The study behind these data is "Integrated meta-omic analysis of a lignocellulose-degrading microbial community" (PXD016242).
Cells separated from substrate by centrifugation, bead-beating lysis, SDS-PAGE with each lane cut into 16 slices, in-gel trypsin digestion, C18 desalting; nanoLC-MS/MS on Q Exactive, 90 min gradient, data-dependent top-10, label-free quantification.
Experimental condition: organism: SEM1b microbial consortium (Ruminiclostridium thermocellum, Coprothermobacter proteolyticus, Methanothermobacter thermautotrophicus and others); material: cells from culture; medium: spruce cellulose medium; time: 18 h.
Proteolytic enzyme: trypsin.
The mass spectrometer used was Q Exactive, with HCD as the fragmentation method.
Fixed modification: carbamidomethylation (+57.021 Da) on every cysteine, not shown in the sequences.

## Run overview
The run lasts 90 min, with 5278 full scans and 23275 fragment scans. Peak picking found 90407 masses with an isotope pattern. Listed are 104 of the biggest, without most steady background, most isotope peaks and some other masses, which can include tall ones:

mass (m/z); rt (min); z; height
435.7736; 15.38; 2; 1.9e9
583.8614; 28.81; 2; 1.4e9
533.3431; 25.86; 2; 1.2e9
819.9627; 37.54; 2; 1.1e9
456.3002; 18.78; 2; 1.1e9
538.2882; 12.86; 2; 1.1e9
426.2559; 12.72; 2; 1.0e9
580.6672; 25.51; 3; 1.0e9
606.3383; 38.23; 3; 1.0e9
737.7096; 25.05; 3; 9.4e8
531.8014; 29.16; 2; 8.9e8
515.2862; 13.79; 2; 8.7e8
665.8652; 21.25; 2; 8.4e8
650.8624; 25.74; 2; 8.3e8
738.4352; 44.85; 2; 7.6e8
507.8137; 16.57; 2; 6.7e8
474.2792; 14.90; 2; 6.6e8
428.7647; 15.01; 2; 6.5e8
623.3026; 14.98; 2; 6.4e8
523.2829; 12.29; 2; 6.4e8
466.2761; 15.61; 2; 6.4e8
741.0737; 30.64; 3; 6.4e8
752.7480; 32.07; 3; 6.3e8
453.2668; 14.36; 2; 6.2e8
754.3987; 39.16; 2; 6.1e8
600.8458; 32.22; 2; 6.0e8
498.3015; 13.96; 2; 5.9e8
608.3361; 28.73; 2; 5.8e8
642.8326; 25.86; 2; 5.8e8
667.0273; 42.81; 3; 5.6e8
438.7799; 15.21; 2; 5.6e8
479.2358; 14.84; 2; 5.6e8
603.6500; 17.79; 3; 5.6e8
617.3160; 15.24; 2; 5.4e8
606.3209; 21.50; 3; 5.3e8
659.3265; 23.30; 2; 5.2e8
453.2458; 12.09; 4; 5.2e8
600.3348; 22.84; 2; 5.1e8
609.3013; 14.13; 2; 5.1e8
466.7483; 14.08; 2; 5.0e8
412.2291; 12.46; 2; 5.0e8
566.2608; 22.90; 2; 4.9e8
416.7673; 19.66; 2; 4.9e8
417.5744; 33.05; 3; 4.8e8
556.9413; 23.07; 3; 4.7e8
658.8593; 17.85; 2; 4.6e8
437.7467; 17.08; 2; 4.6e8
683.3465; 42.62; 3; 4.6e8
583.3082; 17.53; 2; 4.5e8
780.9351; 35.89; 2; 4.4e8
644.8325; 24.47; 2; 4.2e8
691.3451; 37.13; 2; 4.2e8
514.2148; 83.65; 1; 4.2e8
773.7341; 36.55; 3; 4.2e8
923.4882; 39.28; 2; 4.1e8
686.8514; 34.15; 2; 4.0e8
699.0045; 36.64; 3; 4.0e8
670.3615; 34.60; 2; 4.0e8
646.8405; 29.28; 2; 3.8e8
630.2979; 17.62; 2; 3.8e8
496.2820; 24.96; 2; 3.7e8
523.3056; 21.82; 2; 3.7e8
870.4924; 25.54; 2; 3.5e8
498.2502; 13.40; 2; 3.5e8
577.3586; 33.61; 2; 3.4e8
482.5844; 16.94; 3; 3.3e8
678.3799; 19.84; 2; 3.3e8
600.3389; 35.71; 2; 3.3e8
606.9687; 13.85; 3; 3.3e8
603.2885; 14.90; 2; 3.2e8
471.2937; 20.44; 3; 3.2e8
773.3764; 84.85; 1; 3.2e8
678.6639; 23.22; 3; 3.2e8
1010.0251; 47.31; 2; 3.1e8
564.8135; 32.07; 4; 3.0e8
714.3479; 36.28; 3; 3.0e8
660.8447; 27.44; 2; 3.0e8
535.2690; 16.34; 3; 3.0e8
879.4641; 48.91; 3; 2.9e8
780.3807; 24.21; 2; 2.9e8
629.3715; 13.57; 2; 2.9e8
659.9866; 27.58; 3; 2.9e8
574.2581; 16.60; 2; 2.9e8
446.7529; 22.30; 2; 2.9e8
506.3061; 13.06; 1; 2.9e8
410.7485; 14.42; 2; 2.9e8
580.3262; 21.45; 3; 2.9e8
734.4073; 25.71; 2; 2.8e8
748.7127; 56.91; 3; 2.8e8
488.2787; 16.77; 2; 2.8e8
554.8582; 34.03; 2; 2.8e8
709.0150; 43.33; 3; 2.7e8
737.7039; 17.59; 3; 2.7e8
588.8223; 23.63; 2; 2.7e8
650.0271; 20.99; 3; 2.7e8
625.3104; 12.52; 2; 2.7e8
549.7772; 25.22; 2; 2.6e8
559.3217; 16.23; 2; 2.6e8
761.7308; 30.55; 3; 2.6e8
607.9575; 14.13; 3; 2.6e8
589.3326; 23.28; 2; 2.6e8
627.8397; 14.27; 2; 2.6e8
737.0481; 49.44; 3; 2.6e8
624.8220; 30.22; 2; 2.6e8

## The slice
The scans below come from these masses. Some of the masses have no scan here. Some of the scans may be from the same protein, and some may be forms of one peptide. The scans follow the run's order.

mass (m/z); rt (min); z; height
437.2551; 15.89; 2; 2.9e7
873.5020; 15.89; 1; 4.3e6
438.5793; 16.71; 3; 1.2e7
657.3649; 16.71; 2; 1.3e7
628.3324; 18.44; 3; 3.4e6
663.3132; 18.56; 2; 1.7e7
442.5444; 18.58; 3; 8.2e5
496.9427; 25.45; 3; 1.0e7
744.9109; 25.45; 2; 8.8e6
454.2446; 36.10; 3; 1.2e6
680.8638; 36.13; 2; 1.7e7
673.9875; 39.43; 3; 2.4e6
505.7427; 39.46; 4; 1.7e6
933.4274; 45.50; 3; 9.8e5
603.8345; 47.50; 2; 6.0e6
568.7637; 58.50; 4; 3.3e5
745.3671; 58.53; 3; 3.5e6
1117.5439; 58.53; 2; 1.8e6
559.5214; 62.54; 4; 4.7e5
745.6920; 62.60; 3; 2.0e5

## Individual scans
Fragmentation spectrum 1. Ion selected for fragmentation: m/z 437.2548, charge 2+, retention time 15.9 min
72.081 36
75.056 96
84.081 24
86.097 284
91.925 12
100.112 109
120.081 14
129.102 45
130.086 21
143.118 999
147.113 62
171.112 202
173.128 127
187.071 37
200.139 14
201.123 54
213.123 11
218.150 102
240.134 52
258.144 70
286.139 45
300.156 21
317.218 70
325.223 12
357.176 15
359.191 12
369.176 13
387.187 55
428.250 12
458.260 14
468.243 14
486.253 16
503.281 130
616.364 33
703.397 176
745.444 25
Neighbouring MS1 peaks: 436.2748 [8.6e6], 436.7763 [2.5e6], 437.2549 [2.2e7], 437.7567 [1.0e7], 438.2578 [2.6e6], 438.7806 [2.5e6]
Fragment annotation: 147.11 y1 +K, 218.15 y2 +A, 317.22 y3 +V, 503.28 y5 +GE, 616.36 y6 +L, 703.40 y7 +S, 171.11 b2 +GI, 258.14 b3 +S, 428.25 b5 +LG, 129.10 y1-H2O, 130.09 y1-NH3, 200.14 y2-H2O, 201.12 y2-NH3, 486.25 y5-NH3, 240.13 b3-H2O, 143.12 a2, 187.07 internal GE, 286.14 internal GEV, 300.16 internal LGE, 357.18 internal GEVA, 387.19 internal SLGE, 72.08 V immonium, 84.08 K-NH3 immonium, 86.10 L/I immonium
Candidate: GISLGEVAK
Match confidence: firm, 99%
Other possibilities: none

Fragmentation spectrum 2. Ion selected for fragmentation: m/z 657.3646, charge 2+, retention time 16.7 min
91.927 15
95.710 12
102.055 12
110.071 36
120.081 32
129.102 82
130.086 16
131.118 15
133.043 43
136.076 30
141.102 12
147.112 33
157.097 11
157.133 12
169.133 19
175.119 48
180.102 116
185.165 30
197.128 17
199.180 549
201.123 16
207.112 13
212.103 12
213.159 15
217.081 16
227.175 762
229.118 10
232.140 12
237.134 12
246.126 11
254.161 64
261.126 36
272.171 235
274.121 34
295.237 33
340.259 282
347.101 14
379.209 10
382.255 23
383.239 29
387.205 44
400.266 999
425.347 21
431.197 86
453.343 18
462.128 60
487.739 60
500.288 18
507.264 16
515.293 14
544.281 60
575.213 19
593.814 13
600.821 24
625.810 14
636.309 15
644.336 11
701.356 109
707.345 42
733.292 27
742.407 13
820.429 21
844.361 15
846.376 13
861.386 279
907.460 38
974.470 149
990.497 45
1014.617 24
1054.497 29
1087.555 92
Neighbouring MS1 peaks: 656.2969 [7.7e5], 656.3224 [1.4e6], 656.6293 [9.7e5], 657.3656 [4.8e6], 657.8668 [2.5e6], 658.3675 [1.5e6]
Fragment annotation: 147.11 y1 +K, 400.27 y3 +PR, 515.29 y4 +D, 644.34 y5 +E, 701.36 y6 +G, 861.39 y7 +C, 431.20 y7²⁺, 974.47 y8 +I, 487.74 y8²⁺, 1087.56 y9 +L, 544.28 y9²⁺, 600.82 y10²⁺ +L, 227.18 b2 +LL, 340.26 b3 +L, 453.34 b4 +I, 129.10 y1-H2O, 130.09 y1-NH3, 382.26 y3-H2O, 383.24 y3-NH3, 844.36 y7-NH3, 199.18 a2, 425.35 a4, 246.13 internal IC-CO, 254.16 internal PR, 274.12 internal IC, 347.10 internal CGE, 387.21 internal LIC, 462.13 internal CGED, 500.29 internal LLIC, 102.06 E immonium, 133.04 C(cam) immonium
Candidate: LLLICGEDPRK
Match confidence: firm, 99%
Other possibilities: none

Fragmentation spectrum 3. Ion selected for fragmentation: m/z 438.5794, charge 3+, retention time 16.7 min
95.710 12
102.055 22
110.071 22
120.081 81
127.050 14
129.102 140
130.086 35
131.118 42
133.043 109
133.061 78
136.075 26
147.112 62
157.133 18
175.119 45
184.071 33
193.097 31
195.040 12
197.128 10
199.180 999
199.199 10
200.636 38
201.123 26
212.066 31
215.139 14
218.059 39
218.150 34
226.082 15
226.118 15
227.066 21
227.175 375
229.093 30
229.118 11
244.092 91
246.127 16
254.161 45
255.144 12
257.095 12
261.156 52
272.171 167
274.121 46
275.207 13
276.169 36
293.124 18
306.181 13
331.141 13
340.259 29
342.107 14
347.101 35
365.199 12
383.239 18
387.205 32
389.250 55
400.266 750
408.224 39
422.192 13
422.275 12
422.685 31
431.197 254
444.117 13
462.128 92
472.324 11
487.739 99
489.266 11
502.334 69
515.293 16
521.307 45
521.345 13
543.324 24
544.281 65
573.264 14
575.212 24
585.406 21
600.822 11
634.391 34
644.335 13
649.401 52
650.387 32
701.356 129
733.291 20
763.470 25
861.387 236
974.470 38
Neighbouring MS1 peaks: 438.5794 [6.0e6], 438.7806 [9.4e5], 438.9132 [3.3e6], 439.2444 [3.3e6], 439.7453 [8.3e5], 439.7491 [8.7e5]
The same neutral mass as scan 2, at another charge and at about the same time. Recurring here: that scan's y5, y6, y7, y7²⁺, y8, y8²⁺, y9²⁺ and y10²⁺.
Fragment annotation: 147.11 y1 +K, 400.27 y3 +PR, 200.64 y3²⁺, 515.29 y4 +D, 644.34 y5 +E, 701.36 y6 +G, 861.39 y7 +C, 431.20 y7²⁺, 974.47 y8 +I, 487.74 y8²⁺, 544.28 y9²⁺ +L, 600.82 y10²⁺ +L, 227.18 b2 +LL, 340.26 b3 +L, 129.10 y1-H2O, 130.09 y1-NH3, 383.24 y3-NH3, 422.19 y7-H2O²⁺, 422.69 y7-NH3²⁺, 199.18 a2, 218.06 internal CG, 246.13 internal IC-CO, 254.16 internal PR, 274.12 internal IC, 331.14 internal ICG, 347.10 internal CGE, 387.21 internal LIC, 462.13 internal CGED, 102.06 E immonium, 133.04 C(cam) immonium
Candidate: LLLICGEDPRK
Match confidence: firm, 99%
Other possibilities: none

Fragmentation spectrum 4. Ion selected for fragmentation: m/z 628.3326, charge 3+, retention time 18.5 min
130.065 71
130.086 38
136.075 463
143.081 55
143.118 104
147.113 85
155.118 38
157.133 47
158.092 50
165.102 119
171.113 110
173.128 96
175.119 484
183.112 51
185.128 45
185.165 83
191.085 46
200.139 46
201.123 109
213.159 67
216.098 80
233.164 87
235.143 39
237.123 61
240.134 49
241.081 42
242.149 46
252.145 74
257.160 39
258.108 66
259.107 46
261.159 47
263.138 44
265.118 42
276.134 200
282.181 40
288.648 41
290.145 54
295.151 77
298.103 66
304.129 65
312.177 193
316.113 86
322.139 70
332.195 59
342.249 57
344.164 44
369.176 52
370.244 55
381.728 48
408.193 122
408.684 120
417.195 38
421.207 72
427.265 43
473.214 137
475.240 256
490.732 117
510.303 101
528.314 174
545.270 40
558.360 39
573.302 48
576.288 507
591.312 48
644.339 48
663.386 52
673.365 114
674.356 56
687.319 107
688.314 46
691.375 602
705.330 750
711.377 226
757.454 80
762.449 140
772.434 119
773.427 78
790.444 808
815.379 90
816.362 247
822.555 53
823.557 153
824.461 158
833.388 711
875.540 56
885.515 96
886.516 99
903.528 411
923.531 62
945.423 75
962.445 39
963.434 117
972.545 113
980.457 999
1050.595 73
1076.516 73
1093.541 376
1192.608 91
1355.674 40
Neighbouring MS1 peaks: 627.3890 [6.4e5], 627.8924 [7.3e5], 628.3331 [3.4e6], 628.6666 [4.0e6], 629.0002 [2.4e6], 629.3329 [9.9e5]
Fragment annotation: 175.12 y1 +R, 312.18 y2 +H, 475.24 y3 +Y, 576.29 y4 +T, 288.65 y4²⁺, 705.33 y5 +E, 833.39 y6 +Q, 417.20 y6²⁺, 980.46 y7 +F, 490.73 y7²⁺, 1093.54 y8 +I, 1192.61 y9 +V, 1355.67 y10 +Y, 200.14 b2 +KA, 257.16 b3 +G, 370.24 b4 +I, 427.27 b5 +G, 528.31 b6 +T, 691.38 b7 +Y, 790.44 b8 +V, 903.53 b9 +I, 1050.60 b10 +F, 158.09 y1-NH3, 295.15 y2-NH3, 687.32 y5-H2O, 344.16 y5-H2O²⁺, 815.38 y6-H2O, 816.36 y6-NH3, 408.19 y6-H2O²⁺, 408.68 y6-NH3²⁺, 962.45 y7-H2O, 963.43 y7-NH3, 1076.52 y8-NH3, 183.11 b2-NH3, 240.13 b3-NH3, 510.30 b6-H2O, 673.37 b7-H2O, 674.36 b7-NH3, 772.43 b8-H2O, 885.52 b9-H2O, 342.25 a4, 663.39 a7, 762.45 a8, 143.12 internal GI-CO, 171.11 internal GI, 185.17 internal VI-CO, 213.16 internal VI, 233.16 internal IF-CO, 235.14 internal YV-CO, 237.12 internal TY-CO, 242.15 internal AGI, 258.11 internal QE, 261.16 internal IF, 263.14 internal YV, 265.12 internal TY, 276.13 internal FQ, 304.13 internal GTY-H2O, 322.14 internal GTY, 421.21 internal GTYV, 136.08 Y immonium, 886.52 b9-H2O iso1
Candidate: KAGIGTYVIFQETYHR
Match confidence: firm, 99%
Other possibilities: none

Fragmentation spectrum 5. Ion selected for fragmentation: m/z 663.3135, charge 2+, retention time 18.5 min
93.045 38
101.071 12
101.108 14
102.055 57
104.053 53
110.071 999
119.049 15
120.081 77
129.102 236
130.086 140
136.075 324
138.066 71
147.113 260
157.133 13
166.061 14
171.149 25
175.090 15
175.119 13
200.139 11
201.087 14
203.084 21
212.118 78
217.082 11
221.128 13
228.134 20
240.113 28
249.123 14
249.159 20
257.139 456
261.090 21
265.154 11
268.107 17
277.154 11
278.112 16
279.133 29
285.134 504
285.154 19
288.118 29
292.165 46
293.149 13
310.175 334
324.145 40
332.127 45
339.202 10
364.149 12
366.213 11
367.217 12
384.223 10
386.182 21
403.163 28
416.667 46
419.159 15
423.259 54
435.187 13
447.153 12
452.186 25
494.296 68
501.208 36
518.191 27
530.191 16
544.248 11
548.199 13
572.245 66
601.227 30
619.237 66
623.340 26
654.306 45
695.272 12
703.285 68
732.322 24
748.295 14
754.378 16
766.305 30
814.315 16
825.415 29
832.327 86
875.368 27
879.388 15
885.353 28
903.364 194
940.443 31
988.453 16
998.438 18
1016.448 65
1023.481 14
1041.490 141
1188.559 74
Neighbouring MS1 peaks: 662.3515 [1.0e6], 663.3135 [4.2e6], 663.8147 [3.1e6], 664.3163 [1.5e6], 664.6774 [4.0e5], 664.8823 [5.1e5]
Fragment annotation: 147.11 y1 +K, 310.18 y2 +Y, 423.26 y3 +I, 494.30 y4 +A, 623.34 y5 +E, 754.38 y6 +M, 825.42 y7 +A, 940.44 y8 +D, 1041.49 y9 +T, 1188.56 y10 +F, 285.13 b2 +HF, 386.18 b3 +T, 501.21 b4 +D, 572.25 b5 +A, 703.29 b6 +M, 832.33 b7 +E, 416.67 b7²⁺, 903.36 b8 +A, 452.19 b8²⁺, 1016.45 b9 +I, 129.10 y1-H2O, 130.09 y1-NH3, 292.17 y2-H2O, 293.15 y2-NH3, 1023.48 y9-H2O, 814.32 b7-H2O, 885.35 b8-H2O, 998.44 b9-H2O, 257.14 a2, 544.25 a5, 875.37 a8, 988.45 a9, 654.31 precursor-H2O²⁺, 175.09 internal AM-CO, 201.09 internal EA, 203.08 internal AM, 217.08 internal TD, 221.13 internal FT-CO, 249.12 internal FT, 249.16 internal IY-CO, 261.09 internal ME, 277.15 internal IY, 288.12 internal TDA, 332.13 internal AME, 364.15 internal FTD, 403.16 internal AMEA, 419.16 internal TDAM, 435.19 internal FTDA, 447.15 internal DAME, 101.11 K immonium, 102.06 E immonium, 104.05 M immonium, 110.07 H immonium, 120.08 F immonium, 136.08 Y immonium
Candidate: HFTDAMEAIYK
Match confidence: firm, 99%
Other possibilities: none

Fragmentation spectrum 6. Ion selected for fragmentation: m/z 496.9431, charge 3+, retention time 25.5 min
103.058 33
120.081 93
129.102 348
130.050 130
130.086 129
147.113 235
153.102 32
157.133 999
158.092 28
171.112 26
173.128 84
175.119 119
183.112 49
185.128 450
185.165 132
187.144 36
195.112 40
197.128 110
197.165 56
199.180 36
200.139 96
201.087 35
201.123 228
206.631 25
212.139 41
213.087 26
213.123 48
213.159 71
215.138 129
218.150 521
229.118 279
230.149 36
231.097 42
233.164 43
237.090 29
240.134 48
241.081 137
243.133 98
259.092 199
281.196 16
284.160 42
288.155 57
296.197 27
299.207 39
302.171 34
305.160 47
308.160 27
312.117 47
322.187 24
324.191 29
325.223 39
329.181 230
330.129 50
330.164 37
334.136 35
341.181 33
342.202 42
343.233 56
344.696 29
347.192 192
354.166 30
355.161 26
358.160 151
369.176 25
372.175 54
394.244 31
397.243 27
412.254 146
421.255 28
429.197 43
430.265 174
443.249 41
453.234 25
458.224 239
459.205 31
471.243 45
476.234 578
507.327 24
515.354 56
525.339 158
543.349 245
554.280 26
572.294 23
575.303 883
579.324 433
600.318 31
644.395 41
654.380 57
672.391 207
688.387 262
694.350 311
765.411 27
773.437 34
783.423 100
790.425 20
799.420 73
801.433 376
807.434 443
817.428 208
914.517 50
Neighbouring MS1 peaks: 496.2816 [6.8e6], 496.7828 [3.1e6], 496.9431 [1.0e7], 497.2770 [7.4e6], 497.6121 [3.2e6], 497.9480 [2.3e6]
Fragment annotation: 147.11 y1 +K, 218.15 y2 +A, 347.19 y3 +E, 476.23 y4 +E, 575.30 y5 +V, 288.16 y5²⁺, 688.39 y6 +I, 344.70 y6²⁺, 817.43 y7 +E, 230.15 b2 +KT, 343.23 b3 +L, 430.27 b4 +S, 543.35 b5 +L, 672.39 b6 +E, 801.43 b7 +E, 914.52 b8 +I, 129.10 y1-H2O, 130.09 y1-NH3, 200.14 y2-H2O, 201.12 y2-NH3, 329.18 y3-H2O, 330.16 y3-NH3, 458.22 y4-H2O, 459.21 y4-NH3, 799.42 y7-H2O, 212.14 b2-H2O, 213.12 b2-NH3, 325.22 b3-H2O, 412.25 b4-H2O, 206.63 b4-H2O²⁺, 525.34 b5-H2O, 654.38 b6-H2O, 783.42 b7-H2O, 515.35 a5, 644.40 a6, 773.44 a7, 185.17 internal IV-CO, 187.14 internal TL-CO, 197.13 internal TL-H2O, 201.09 internal EA, 213.16 internal IV, 215.14 internal TL, 229.12 internal VE, 231.10 internal EE-CO, 241.08 internal EE-H2O, 243.13 internal LE, 259.09 internal EE, 284.16 internal TLS-H2O, 302.17 internal TLS, 312.12 internal EEA-H2O, 324.19 internal EIV-H2O, 330.13 internal EEA, 342.20 internal EIV, 354.17 internal LEE-H2O, 358.16 internal VEE, 372.18 internal LEE, 429.20 internal VEEA, 443.25 internal LSLE, 471.24 internal EEIV
Candidate: KTLSLEEIVEEAK
Match confidence: firm, 99%
Other possibilities: none
Probable second peptide in the scan: AILDGTVFR, 2+, precursor 496.28. Ions: 175.12 y1, 185.13 b2, 322.19 y2, 421.26 y3, 579.32 y5, 694.35 y6, 807.43 y7

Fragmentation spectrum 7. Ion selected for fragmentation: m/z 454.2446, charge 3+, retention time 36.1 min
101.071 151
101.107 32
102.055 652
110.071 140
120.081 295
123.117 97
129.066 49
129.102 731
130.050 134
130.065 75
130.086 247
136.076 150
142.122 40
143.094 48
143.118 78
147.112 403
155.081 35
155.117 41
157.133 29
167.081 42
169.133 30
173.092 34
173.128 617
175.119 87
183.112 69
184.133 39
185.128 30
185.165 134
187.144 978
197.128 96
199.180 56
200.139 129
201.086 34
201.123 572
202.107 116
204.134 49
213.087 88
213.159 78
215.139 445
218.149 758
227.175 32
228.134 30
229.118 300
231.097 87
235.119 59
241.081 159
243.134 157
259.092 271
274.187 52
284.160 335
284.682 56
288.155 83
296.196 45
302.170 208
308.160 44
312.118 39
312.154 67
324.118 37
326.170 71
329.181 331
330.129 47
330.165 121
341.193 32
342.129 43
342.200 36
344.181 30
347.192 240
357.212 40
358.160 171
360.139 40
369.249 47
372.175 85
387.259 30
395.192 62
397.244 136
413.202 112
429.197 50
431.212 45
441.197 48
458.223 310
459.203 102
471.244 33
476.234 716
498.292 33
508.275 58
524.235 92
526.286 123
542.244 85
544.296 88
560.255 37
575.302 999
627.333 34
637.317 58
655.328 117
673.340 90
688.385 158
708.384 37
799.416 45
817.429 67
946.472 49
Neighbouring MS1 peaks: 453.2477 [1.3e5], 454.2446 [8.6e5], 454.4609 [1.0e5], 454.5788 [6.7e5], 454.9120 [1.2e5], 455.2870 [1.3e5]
Relative to scan 6, this peptide measures about 128.10 Da lighter. Recurring here: scan 6's y1, y2, y3, y4, y5, y5²⁺, y6 and y7. Moved by the same mass: scan 6's b3 to 215.14 (b2 here), b4 to 302.17 (b3 here), b6 to 544.30 (b5 here), b7 to 673.34 (b6 here).
Fragment annotation: 147.11 y1 +K, 218.15 y2 +A, 347.19 y3 +E, 476.23 y4 +E, 575.30 y5 +V, 288.16 y5²⁺, 688.39 y6 +I, 817.43 y7 +E, 946.47 y8 +E, 215.14 b2 +TL, 302.17 b3 +S, 544.30 b5 +LE, 673.34 b6 +E, 129.10 y1-H2O, 130.09 y1-NH3, 200.14 y2-H2O, 201.12 y2-NH3, 329.18 y3-H2O, 330.17 y3-NH3, 458.22 y4-H2O, 459.20 y4-NH3, 799.42 y7-H2O, 197.13 b2-H2O, 284.16 b3-H2O, 397.24 b4-H2O, 526.29 b5-H2O, 655.33 b6-H2O, 187.14 a2, 173.09 internal EA-CO, 185.17 internal IV-CO, 201.09 internal EA, 213.16 internal IV, 229.12 internal VE, 231.10 internal EE-CO, 241.08 internal EE-H2O, 243.13 internal LE, 259.09 internal EE, 312.12 internal EEA-H2O, 330.13 internal EEA, 342.20 internal EIV, 358.16 internal VEE, 372.18 internal LEE, 429.20 internal VEEA, 471.24 internal EEIV, 101.11 K immonium, 102.06 E immonium
Candidate: TLSLEEIVEEAK
Match confidence: firm, 99%
Other possibilities: none

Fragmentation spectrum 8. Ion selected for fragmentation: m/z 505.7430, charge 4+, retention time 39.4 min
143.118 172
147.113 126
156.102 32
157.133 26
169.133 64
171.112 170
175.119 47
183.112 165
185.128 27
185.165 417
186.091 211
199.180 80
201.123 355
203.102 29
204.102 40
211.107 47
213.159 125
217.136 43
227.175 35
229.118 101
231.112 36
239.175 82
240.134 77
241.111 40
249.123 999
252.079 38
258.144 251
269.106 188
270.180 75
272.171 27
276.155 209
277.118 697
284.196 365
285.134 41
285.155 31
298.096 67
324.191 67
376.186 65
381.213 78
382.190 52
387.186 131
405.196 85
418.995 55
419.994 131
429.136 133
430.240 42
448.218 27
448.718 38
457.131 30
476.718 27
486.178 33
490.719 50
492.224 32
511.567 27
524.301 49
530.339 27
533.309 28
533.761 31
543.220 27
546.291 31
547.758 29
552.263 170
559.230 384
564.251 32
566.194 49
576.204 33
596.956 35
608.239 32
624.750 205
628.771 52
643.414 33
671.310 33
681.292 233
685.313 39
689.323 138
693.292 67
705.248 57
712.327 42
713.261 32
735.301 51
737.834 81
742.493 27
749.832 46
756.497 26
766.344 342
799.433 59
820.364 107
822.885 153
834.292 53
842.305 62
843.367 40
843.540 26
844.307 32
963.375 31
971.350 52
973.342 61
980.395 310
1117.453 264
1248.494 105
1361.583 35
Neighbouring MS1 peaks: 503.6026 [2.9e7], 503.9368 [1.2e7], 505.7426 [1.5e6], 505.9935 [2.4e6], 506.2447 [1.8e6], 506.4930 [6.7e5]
Fragment annotation: 147.11 y1 +K, 276.16 y2 +E, 405.20 y3 +E, 203.10 y3²⁺, 552.26 y4 +F, 689.32 y5 +H, 820.36 y6 +M, 980.40 y7 +C, 1117.45 y8 +H, 559.23 y8²⁺, 1248.49 y9 +M, 624.75 y9²⁺, 1361.58 y10 +L, 681.29 y10²⁺, 737.83 y11²⁺ +L, 492.22 y11³⁺, 766.34 y12²⁺ +G, 822.89 y13²⁺ +L, 277.12 b2 +FE, 376.19 b3 +V, 546.29 b5 +LG, 258.14 y2-H2O, 387.19 y3-H2O, 671.31 y5-H2O, 963.38 y7-NH3, 249.12 a2, 143.12 internal LG-CO, 171.11 internal LG, 185.17 internal VL-CO, 199.18 internal LL-CO, 201.12 internal EV-CO, 211.11 internal EV-H2O, 213.16 internal VL, 227.18 internal LL, 229.12 internal EV, 241.11 internal MH-CO, 269.11 internal MH, 270.18 internal VLG, 284.20 internal LGL, 285.13 internal HF, 298.10 internal HC, 382.19 internal LMH, 429.14 internal MHC, 543.22 internal HFEE, 566.19 internal HCMH, 576.20 internal CMHF
Candidate: FEVLGLLMHCMHFEEK
Match confidence: firm, 99%
Other possibilities: none

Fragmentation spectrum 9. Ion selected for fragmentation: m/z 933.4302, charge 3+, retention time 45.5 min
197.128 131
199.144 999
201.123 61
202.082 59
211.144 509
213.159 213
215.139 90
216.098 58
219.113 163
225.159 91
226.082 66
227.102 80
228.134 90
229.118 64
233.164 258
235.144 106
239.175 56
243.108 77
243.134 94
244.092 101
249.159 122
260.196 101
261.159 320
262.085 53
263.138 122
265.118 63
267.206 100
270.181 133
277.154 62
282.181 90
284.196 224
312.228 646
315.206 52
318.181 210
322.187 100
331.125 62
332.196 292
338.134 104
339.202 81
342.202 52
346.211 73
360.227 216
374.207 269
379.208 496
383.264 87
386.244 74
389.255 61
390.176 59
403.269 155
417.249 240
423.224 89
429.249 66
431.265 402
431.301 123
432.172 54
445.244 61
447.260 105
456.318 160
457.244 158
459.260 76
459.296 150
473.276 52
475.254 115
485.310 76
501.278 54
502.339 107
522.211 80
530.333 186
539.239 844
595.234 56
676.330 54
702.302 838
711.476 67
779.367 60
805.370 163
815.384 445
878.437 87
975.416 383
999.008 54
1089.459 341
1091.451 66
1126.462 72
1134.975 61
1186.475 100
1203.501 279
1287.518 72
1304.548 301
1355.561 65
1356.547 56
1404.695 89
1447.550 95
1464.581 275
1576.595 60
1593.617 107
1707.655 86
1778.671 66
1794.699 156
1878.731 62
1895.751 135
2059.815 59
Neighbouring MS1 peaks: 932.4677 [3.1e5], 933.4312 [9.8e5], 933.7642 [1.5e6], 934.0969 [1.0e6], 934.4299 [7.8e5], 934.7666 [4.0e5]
Fragment annotation: 322.19 y2 +FR, 379.21 y3 +G, 539.24 y4 +C, 702.30 y5 +Y, 815.38 y6 +L, 975.42 y7 +C, 1089.46 y8 +N, 1203.50 y9 +N, 1304.55 y10 +T, 1464.58 y11 +C, 1593.62 y12 +E, 1707.66 y13 +N, 1794.70 y14 +S, 1895.75 y15 +T, 1134.98 y18²⁺ +PLY, 199.14 b2 +VV, 312.23 b3 +L, 459.30 b4 +F, 530.33 b5 +A, 522.21 y4-NH3, 1186.48 y9-NH3, 1287.52 y10-NH3, 1447.55 y11-NH3, 1576.60 y12-NH3, 1878.73 y15-NH3, 1126.46 y18-NH3²⁺, 431.30 a4, 502.34 a5, 202.08 internal SN, 211.14 internal PL, 213.16 internal VL, 216.10 internal TN, 219.11 internal FA, 226.08 internal NE-H2O, 233.16 internal LF-CO, 244.09 internal NE, 249.16 internal LY-CO, 261.16 internal LF, 262.09 internal CT, 265.12 internal YT, 277.15 internal LY, 282.18 internal APL, 331.13 internal SNE, 332.20 internal LFA, 360.23 internal VLF, 374.21 internal PLY, 429.25 internal LFAP, 431.27 internal VLFA, 432.17 internal TSNE, 445.24 internal APLY, 475.25 internal PLYT, 676.33 internal PLYTSN
Candidate: VVLFAPLYTSNECTNNCLYCGFR
Match confidence: firm, 99%
Other possibilities: none

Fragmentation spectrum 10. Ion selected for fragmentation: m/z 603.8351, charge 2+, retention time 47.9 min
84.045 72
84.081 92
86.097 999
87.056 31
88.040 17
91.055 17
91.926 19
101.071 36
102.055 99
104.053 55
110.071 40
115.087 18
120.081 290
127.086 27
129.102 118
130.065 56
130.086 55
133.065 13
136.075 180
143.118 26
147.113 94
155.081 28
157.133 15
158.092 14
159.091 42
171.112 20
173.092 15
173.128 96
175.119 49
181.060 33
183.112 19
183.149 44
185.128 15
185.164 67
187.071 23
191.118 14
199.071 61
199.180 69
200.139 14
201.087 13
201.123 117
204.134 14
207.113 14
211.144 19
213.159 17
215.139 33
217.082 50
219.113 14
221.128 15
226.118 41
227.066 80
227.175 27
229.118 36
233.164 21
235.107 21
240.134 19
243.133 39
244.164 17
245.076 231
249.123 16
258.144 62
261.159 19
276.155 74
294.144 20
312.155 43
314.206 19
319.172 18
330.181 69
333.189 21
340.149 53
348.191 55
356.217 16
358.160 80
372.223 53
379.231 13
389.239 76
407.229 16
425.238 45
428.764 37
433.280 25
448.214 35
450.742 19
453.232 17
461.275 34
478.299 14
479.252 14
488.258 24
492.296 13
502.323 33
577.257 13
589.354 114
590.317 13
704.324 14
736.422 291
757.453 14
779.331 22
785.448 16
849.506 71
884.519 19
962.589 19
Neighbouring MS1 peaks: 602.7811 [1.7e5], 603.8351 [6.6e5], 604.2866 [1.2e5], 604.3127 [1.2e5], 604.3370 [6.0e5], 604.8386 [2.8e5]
Fragment annotation: 147.11 y1 +K, 276.16 y2 +E, 389.24 y3 +L, 502.32 y4 +L, 589.35 y5 +S, 736.42 y6 +F, 849.51 y7 +I, 962.59 y8 +L, 245.08 b2 +ED, 358.16 b3 +L, 129.10 y1-H2O, 130.09 y1-NH3, 258.14 y2-H2O, 227.07 b2-H2O, 340.15 b3-H2O, 453.23 b4-H2O, 102.06 a1, 217.08 a2, 173.13 internal SL-CO, 183.11 internal SL-H2O, 199.18 internal LI-CO, 201.12 internal SL, 207.11 internal FS-CO, 215.14 internal LE-CO, 227.18 internal LI, 229.12 internal DL, 233.16 internal IF-CO, 235.11 internal FS, 243.13 internal LE, 261.16 internal IF, 314.21 internal SLL, 330.18 internal IFS-H2O, 348.19 internal IFS, 356.22 internal LLE, 461.28 internal LIFS, 84.05 E-H2O immonium, 84.08 K-NH3 immonium, 86.10 L/I immonium, 88.04 D immonium, 120.08 F immonium
Candidate: EDLIFSLLEK
Match confidence: firm, 99%
Other possibilities: none

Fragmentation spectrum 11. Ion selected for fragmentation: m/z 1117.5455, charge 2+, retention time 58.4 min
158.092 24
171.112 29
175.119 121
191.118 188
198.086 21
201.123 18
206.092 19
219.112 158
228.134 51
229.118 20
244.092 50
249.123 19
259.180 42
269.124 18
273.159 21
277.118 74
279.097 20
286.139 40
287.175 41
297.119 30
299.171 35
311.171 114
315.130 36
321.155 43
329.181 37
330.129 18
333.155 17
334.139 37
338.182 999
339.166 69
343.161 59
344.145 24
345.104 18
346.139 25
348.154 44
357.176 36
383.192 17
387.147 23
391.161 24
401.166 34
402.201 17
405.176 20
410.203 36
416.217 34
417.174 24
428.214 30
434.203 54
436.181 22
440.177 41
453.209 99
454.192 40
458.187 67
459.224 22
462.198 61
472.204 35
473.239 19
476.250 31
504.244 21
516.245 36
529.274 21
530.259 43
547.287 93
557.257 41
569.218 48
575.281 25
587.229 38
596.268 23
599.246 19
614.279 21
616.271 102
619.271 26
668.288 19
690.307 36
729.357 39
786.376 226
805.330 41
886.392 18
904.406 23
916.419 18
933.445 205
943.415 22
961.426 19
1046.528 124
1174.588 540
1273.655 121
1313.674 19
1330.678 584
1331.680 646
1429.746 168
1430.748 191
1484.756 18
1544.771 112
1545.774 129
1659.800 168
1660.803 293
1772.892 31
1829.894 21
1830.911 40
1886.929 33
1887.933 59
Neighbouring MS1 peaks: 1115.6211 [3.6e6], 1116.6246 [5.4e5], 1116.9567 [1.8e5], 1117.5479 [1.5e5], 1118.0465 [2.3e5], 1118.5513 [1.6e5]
Fragment annotation: 175.12 y1 +R, 338.18 y2 +Y, 453.21 y3 +D, 616.27 y4 +Y, 729.36 y5 +L, 786.38 y6 +G, 933.45 y7 +F, 1046.53 y8 +L, 1174.59 y10 +GA, 1273.66 y11 +V, 1330.68 y12 +G, 1429.75 y13 +V, 1544.77 y14 +D, 1659.80 y15 +D, 1772.89 y16 +I, 1829.89 y17 +G, 1886.93 y18 +G, 219.11 b2 +AF, 348.15 b3 +E, 405.18 b4 +G, 462.20 b5 +G, 575.28 b6 +I, 690.31 b7 +D, 805.33 b8 +D, 904.41 b9 +V, 961.43 b10 +G, 158.09 y1-NH3, 321.16 y2-NH3, 436.18 y3-NH3, 599.25 y4-NH3, 916.42 y7-NH3, 886.39 b9-H2O, 943.42 b10-H2O, 191.12 a2, 434.20 a5, 547.29 a6, 171.11 internal GI, 201.12 internal ID-CO, 228.13 internal GGI, 229.12 internal ID, 244.09 internal EGG, 249.12 internal FE-CO, 277.12 internal FE, 279.10 internal YD, 286.14 internal GID, 330.13 internal DDV, 334.14 internal FEG, 343.16 internal GGID, 344.15 internal IDD, 357.18 internal EGGI, 391.16 internal FEGG, 401.17 internal GIDD, 1331.68 y12 iso1, 1430.75 y13 iso1, 1545.77 y14 iso1, 1660.80 y15 iso1, 1830.91 y17 iso1, 1887.93 y18 iso1
Candidate: AFEGGIDDVGVGALFGLYDYR
Match confidence: firm, 99%
Other possibilities: none

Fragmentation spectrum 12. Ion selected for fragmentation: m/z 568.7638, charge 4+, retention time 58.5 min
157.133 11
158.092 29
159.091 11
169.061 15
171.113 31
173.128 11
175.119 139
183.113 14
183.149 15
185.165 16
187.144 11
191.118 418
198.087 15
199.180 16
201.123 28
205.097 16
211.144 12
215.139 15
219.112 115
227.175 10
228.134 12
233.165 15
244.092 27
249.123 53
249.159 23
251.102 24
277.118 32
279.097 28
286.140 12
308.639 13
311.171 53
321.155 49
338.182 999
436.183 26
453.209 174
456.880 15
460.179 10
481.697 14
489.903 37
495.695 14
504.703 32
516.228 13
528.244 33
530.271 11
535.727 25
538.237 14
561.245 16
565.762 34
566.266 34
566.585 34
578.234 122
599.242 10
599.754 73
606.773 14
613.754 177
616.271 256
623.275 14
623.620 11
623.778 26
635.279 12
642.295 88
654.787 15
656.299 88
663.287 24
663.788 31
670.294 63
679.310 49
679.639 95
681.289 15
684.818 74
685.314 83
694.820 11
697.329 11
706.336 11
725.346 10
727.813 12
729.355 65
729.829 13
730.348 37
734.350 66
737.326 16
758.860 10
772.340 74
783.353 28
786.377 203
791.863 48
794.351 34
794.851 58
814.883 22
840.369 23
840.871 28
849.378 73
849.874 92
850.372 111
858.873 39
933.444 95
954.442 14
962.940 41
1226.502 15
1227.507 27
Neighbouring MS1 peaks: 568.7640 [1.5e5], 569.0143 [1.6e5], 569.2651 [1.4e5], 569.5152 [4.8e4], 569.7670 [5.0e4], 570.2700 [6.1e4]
Fragment annotation: none
Candidate: unidentified

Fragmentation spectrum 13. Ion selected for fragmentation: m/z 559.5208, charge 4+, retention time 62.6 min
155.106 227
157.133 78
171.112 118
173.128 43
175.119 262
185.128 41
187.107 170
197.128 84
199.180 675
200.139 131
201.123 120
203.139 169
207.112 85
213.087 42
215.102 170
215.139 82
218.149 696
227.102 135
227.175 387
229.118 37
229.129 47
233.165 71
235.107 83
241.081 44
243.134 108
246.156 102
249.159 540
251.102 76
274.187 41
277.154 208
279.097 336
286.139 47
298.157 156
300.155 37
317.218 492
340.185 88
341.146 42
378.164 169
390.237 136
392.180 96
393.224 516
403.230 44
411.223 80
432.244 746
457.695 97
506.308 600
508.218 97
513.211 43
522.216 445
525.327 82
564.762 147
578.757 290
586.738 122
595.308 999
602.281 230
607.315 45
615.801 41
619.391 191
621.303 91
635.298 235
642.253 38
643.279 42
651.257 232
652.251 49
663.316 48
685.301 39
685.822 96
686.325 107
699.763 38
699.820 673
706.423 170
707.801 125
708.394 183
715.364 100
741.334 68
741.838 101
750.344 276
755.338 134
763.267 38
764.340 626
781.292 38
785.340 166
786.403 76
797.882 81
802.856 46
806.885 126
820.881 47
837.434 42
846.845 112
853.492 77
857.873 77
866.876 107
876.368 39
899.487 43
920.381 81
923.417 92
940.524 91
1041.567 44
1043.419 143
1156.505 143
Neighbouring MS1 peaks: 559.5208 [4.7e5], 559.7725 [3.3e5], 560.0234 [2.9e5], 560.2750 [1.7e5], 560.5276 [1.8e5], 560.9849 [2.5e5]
Fragment annotation: 218.15 y2 +AK, 317.22 y3 +V, 432.24 y4 +D, 595.31 y5 +Y, 298.16 y5²⁺, 708.39 y6 +L, 837.43 y7 +E, 866.88 y14²⁺, 923.42 y15²⁺ +L, 227.18 b2 +LL, 390.24 b3 +Y, 785.34 b6 +LED[Cation:Ca], 1043.42 b8 +EE, 1156.51 b9 +L, 200.14 y2-H2O, 201.12 y2-NH3, 857.87 y14-H2O²⁺, 199.18 a2, 286.14 internal DVA, 378.16 internal YDV, 392.18 internal LYD
Candidate: LLYLEDEELLEELYDVAK + a calcium ion in place of two protons (+37.947 Da) (site open)
Match confidence: good, 90%
Other possibilities: none

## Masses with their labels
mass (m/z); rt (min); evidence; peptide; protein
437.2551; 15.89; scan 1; GISLGEVAK; Biotin and thiamin synthesis associated (A3DD60)
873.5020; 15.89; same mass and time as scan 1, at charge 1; GISLGEVAK; Biotin and thiamin synthesis associated (A3DD60)
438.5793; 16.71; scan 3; LLLICGEDPRK; Biotin and thiamin synthesis associated (A3DD60)
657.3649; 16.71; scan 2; LLLICGEDPRK; Biotin and thiamin synthesis associated (A3DD60)
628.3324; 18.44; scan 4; KAGIGTYVIFQETYHR; Biotin and thiamin synthesis associated (A3DD60)
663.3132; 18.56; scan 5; HFTDAMEAIYK; Biotin and thiamin synthesis associated (A3DD60)
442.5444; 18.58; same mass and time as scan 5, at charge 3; HFTDAMEAIYK; Biotin and thiamin synthesis associated (A3DD60)
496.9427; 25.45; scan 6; KTLSLEEIVEEAK; Biotin and thiamin synthesis associated (A3DD60)
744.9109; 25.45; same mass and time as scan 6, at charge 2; KTLSLEEIVEEAK; Biotin and thiamin synthesis associated (A3DD60)
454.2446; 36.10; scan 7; TLSLEEIVEEAK; Biotin and thiamin synthesis associated (A3DD60)
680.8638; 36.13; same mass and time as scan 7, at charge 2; TLSLEEIVEEAK; Biotin and thiamin synthesis associated (A3DD60)
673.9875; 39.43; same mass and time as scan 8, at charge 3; FEVLGLLMHCMHFEEK; Biotin and thiamin synthesis associated (A3DD60)
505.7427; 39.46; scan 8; FEVLGLLMHCMHFEEK; Biotin and thiamin synthesis associated (A3DD60)
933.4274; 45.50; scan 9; VVLFAPLYTSNECTNNCLYCGFR; Biotin and thiamin synthesis associated (A3DD60)
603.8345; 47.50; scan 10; EDLIFSLLEK; Biotin and thiamin synthesis associated (A3DD60)
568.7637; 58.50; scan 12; unknown; -
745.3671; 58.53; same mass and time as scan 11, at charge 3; AFEGGIDDVGVGALFGLYDYR; Biotin and thiamin synthesis associated (A3DD60)
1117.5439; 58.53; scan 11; AFEGGIDDVGVGALFGLYDYR; Biotin and thiamin synthesis associated (A3DD60)
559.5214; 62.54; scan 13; LLYLEDEELLEELYDVAK with a calcium ion in place of two protons (+37.947 Da); the site is not settled; Biotin and thiamin synthesis associated (A3DD60)
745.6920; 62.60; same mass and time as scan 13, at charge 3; LLYLEDEELLEELYDVAK + a calcium ion in place of two protons (+37.947 Da) (site open); Biotin and thiamin synthesis associated (A3DD60)

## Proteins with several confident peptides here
- Scans 1, 2, 3, 4, 5, 6, 7, 8, 9, 10, 11 and 13: 11 peptides of Biotin and thiamin synthesis associated (Cthe_0654, A3DD60, Acetivibrio thermocellus). These scans cover residues 10-19, 40-66, 77-99, 108-120, 130-140, 145-155, 179-194 and 219-255 of its 458 residues.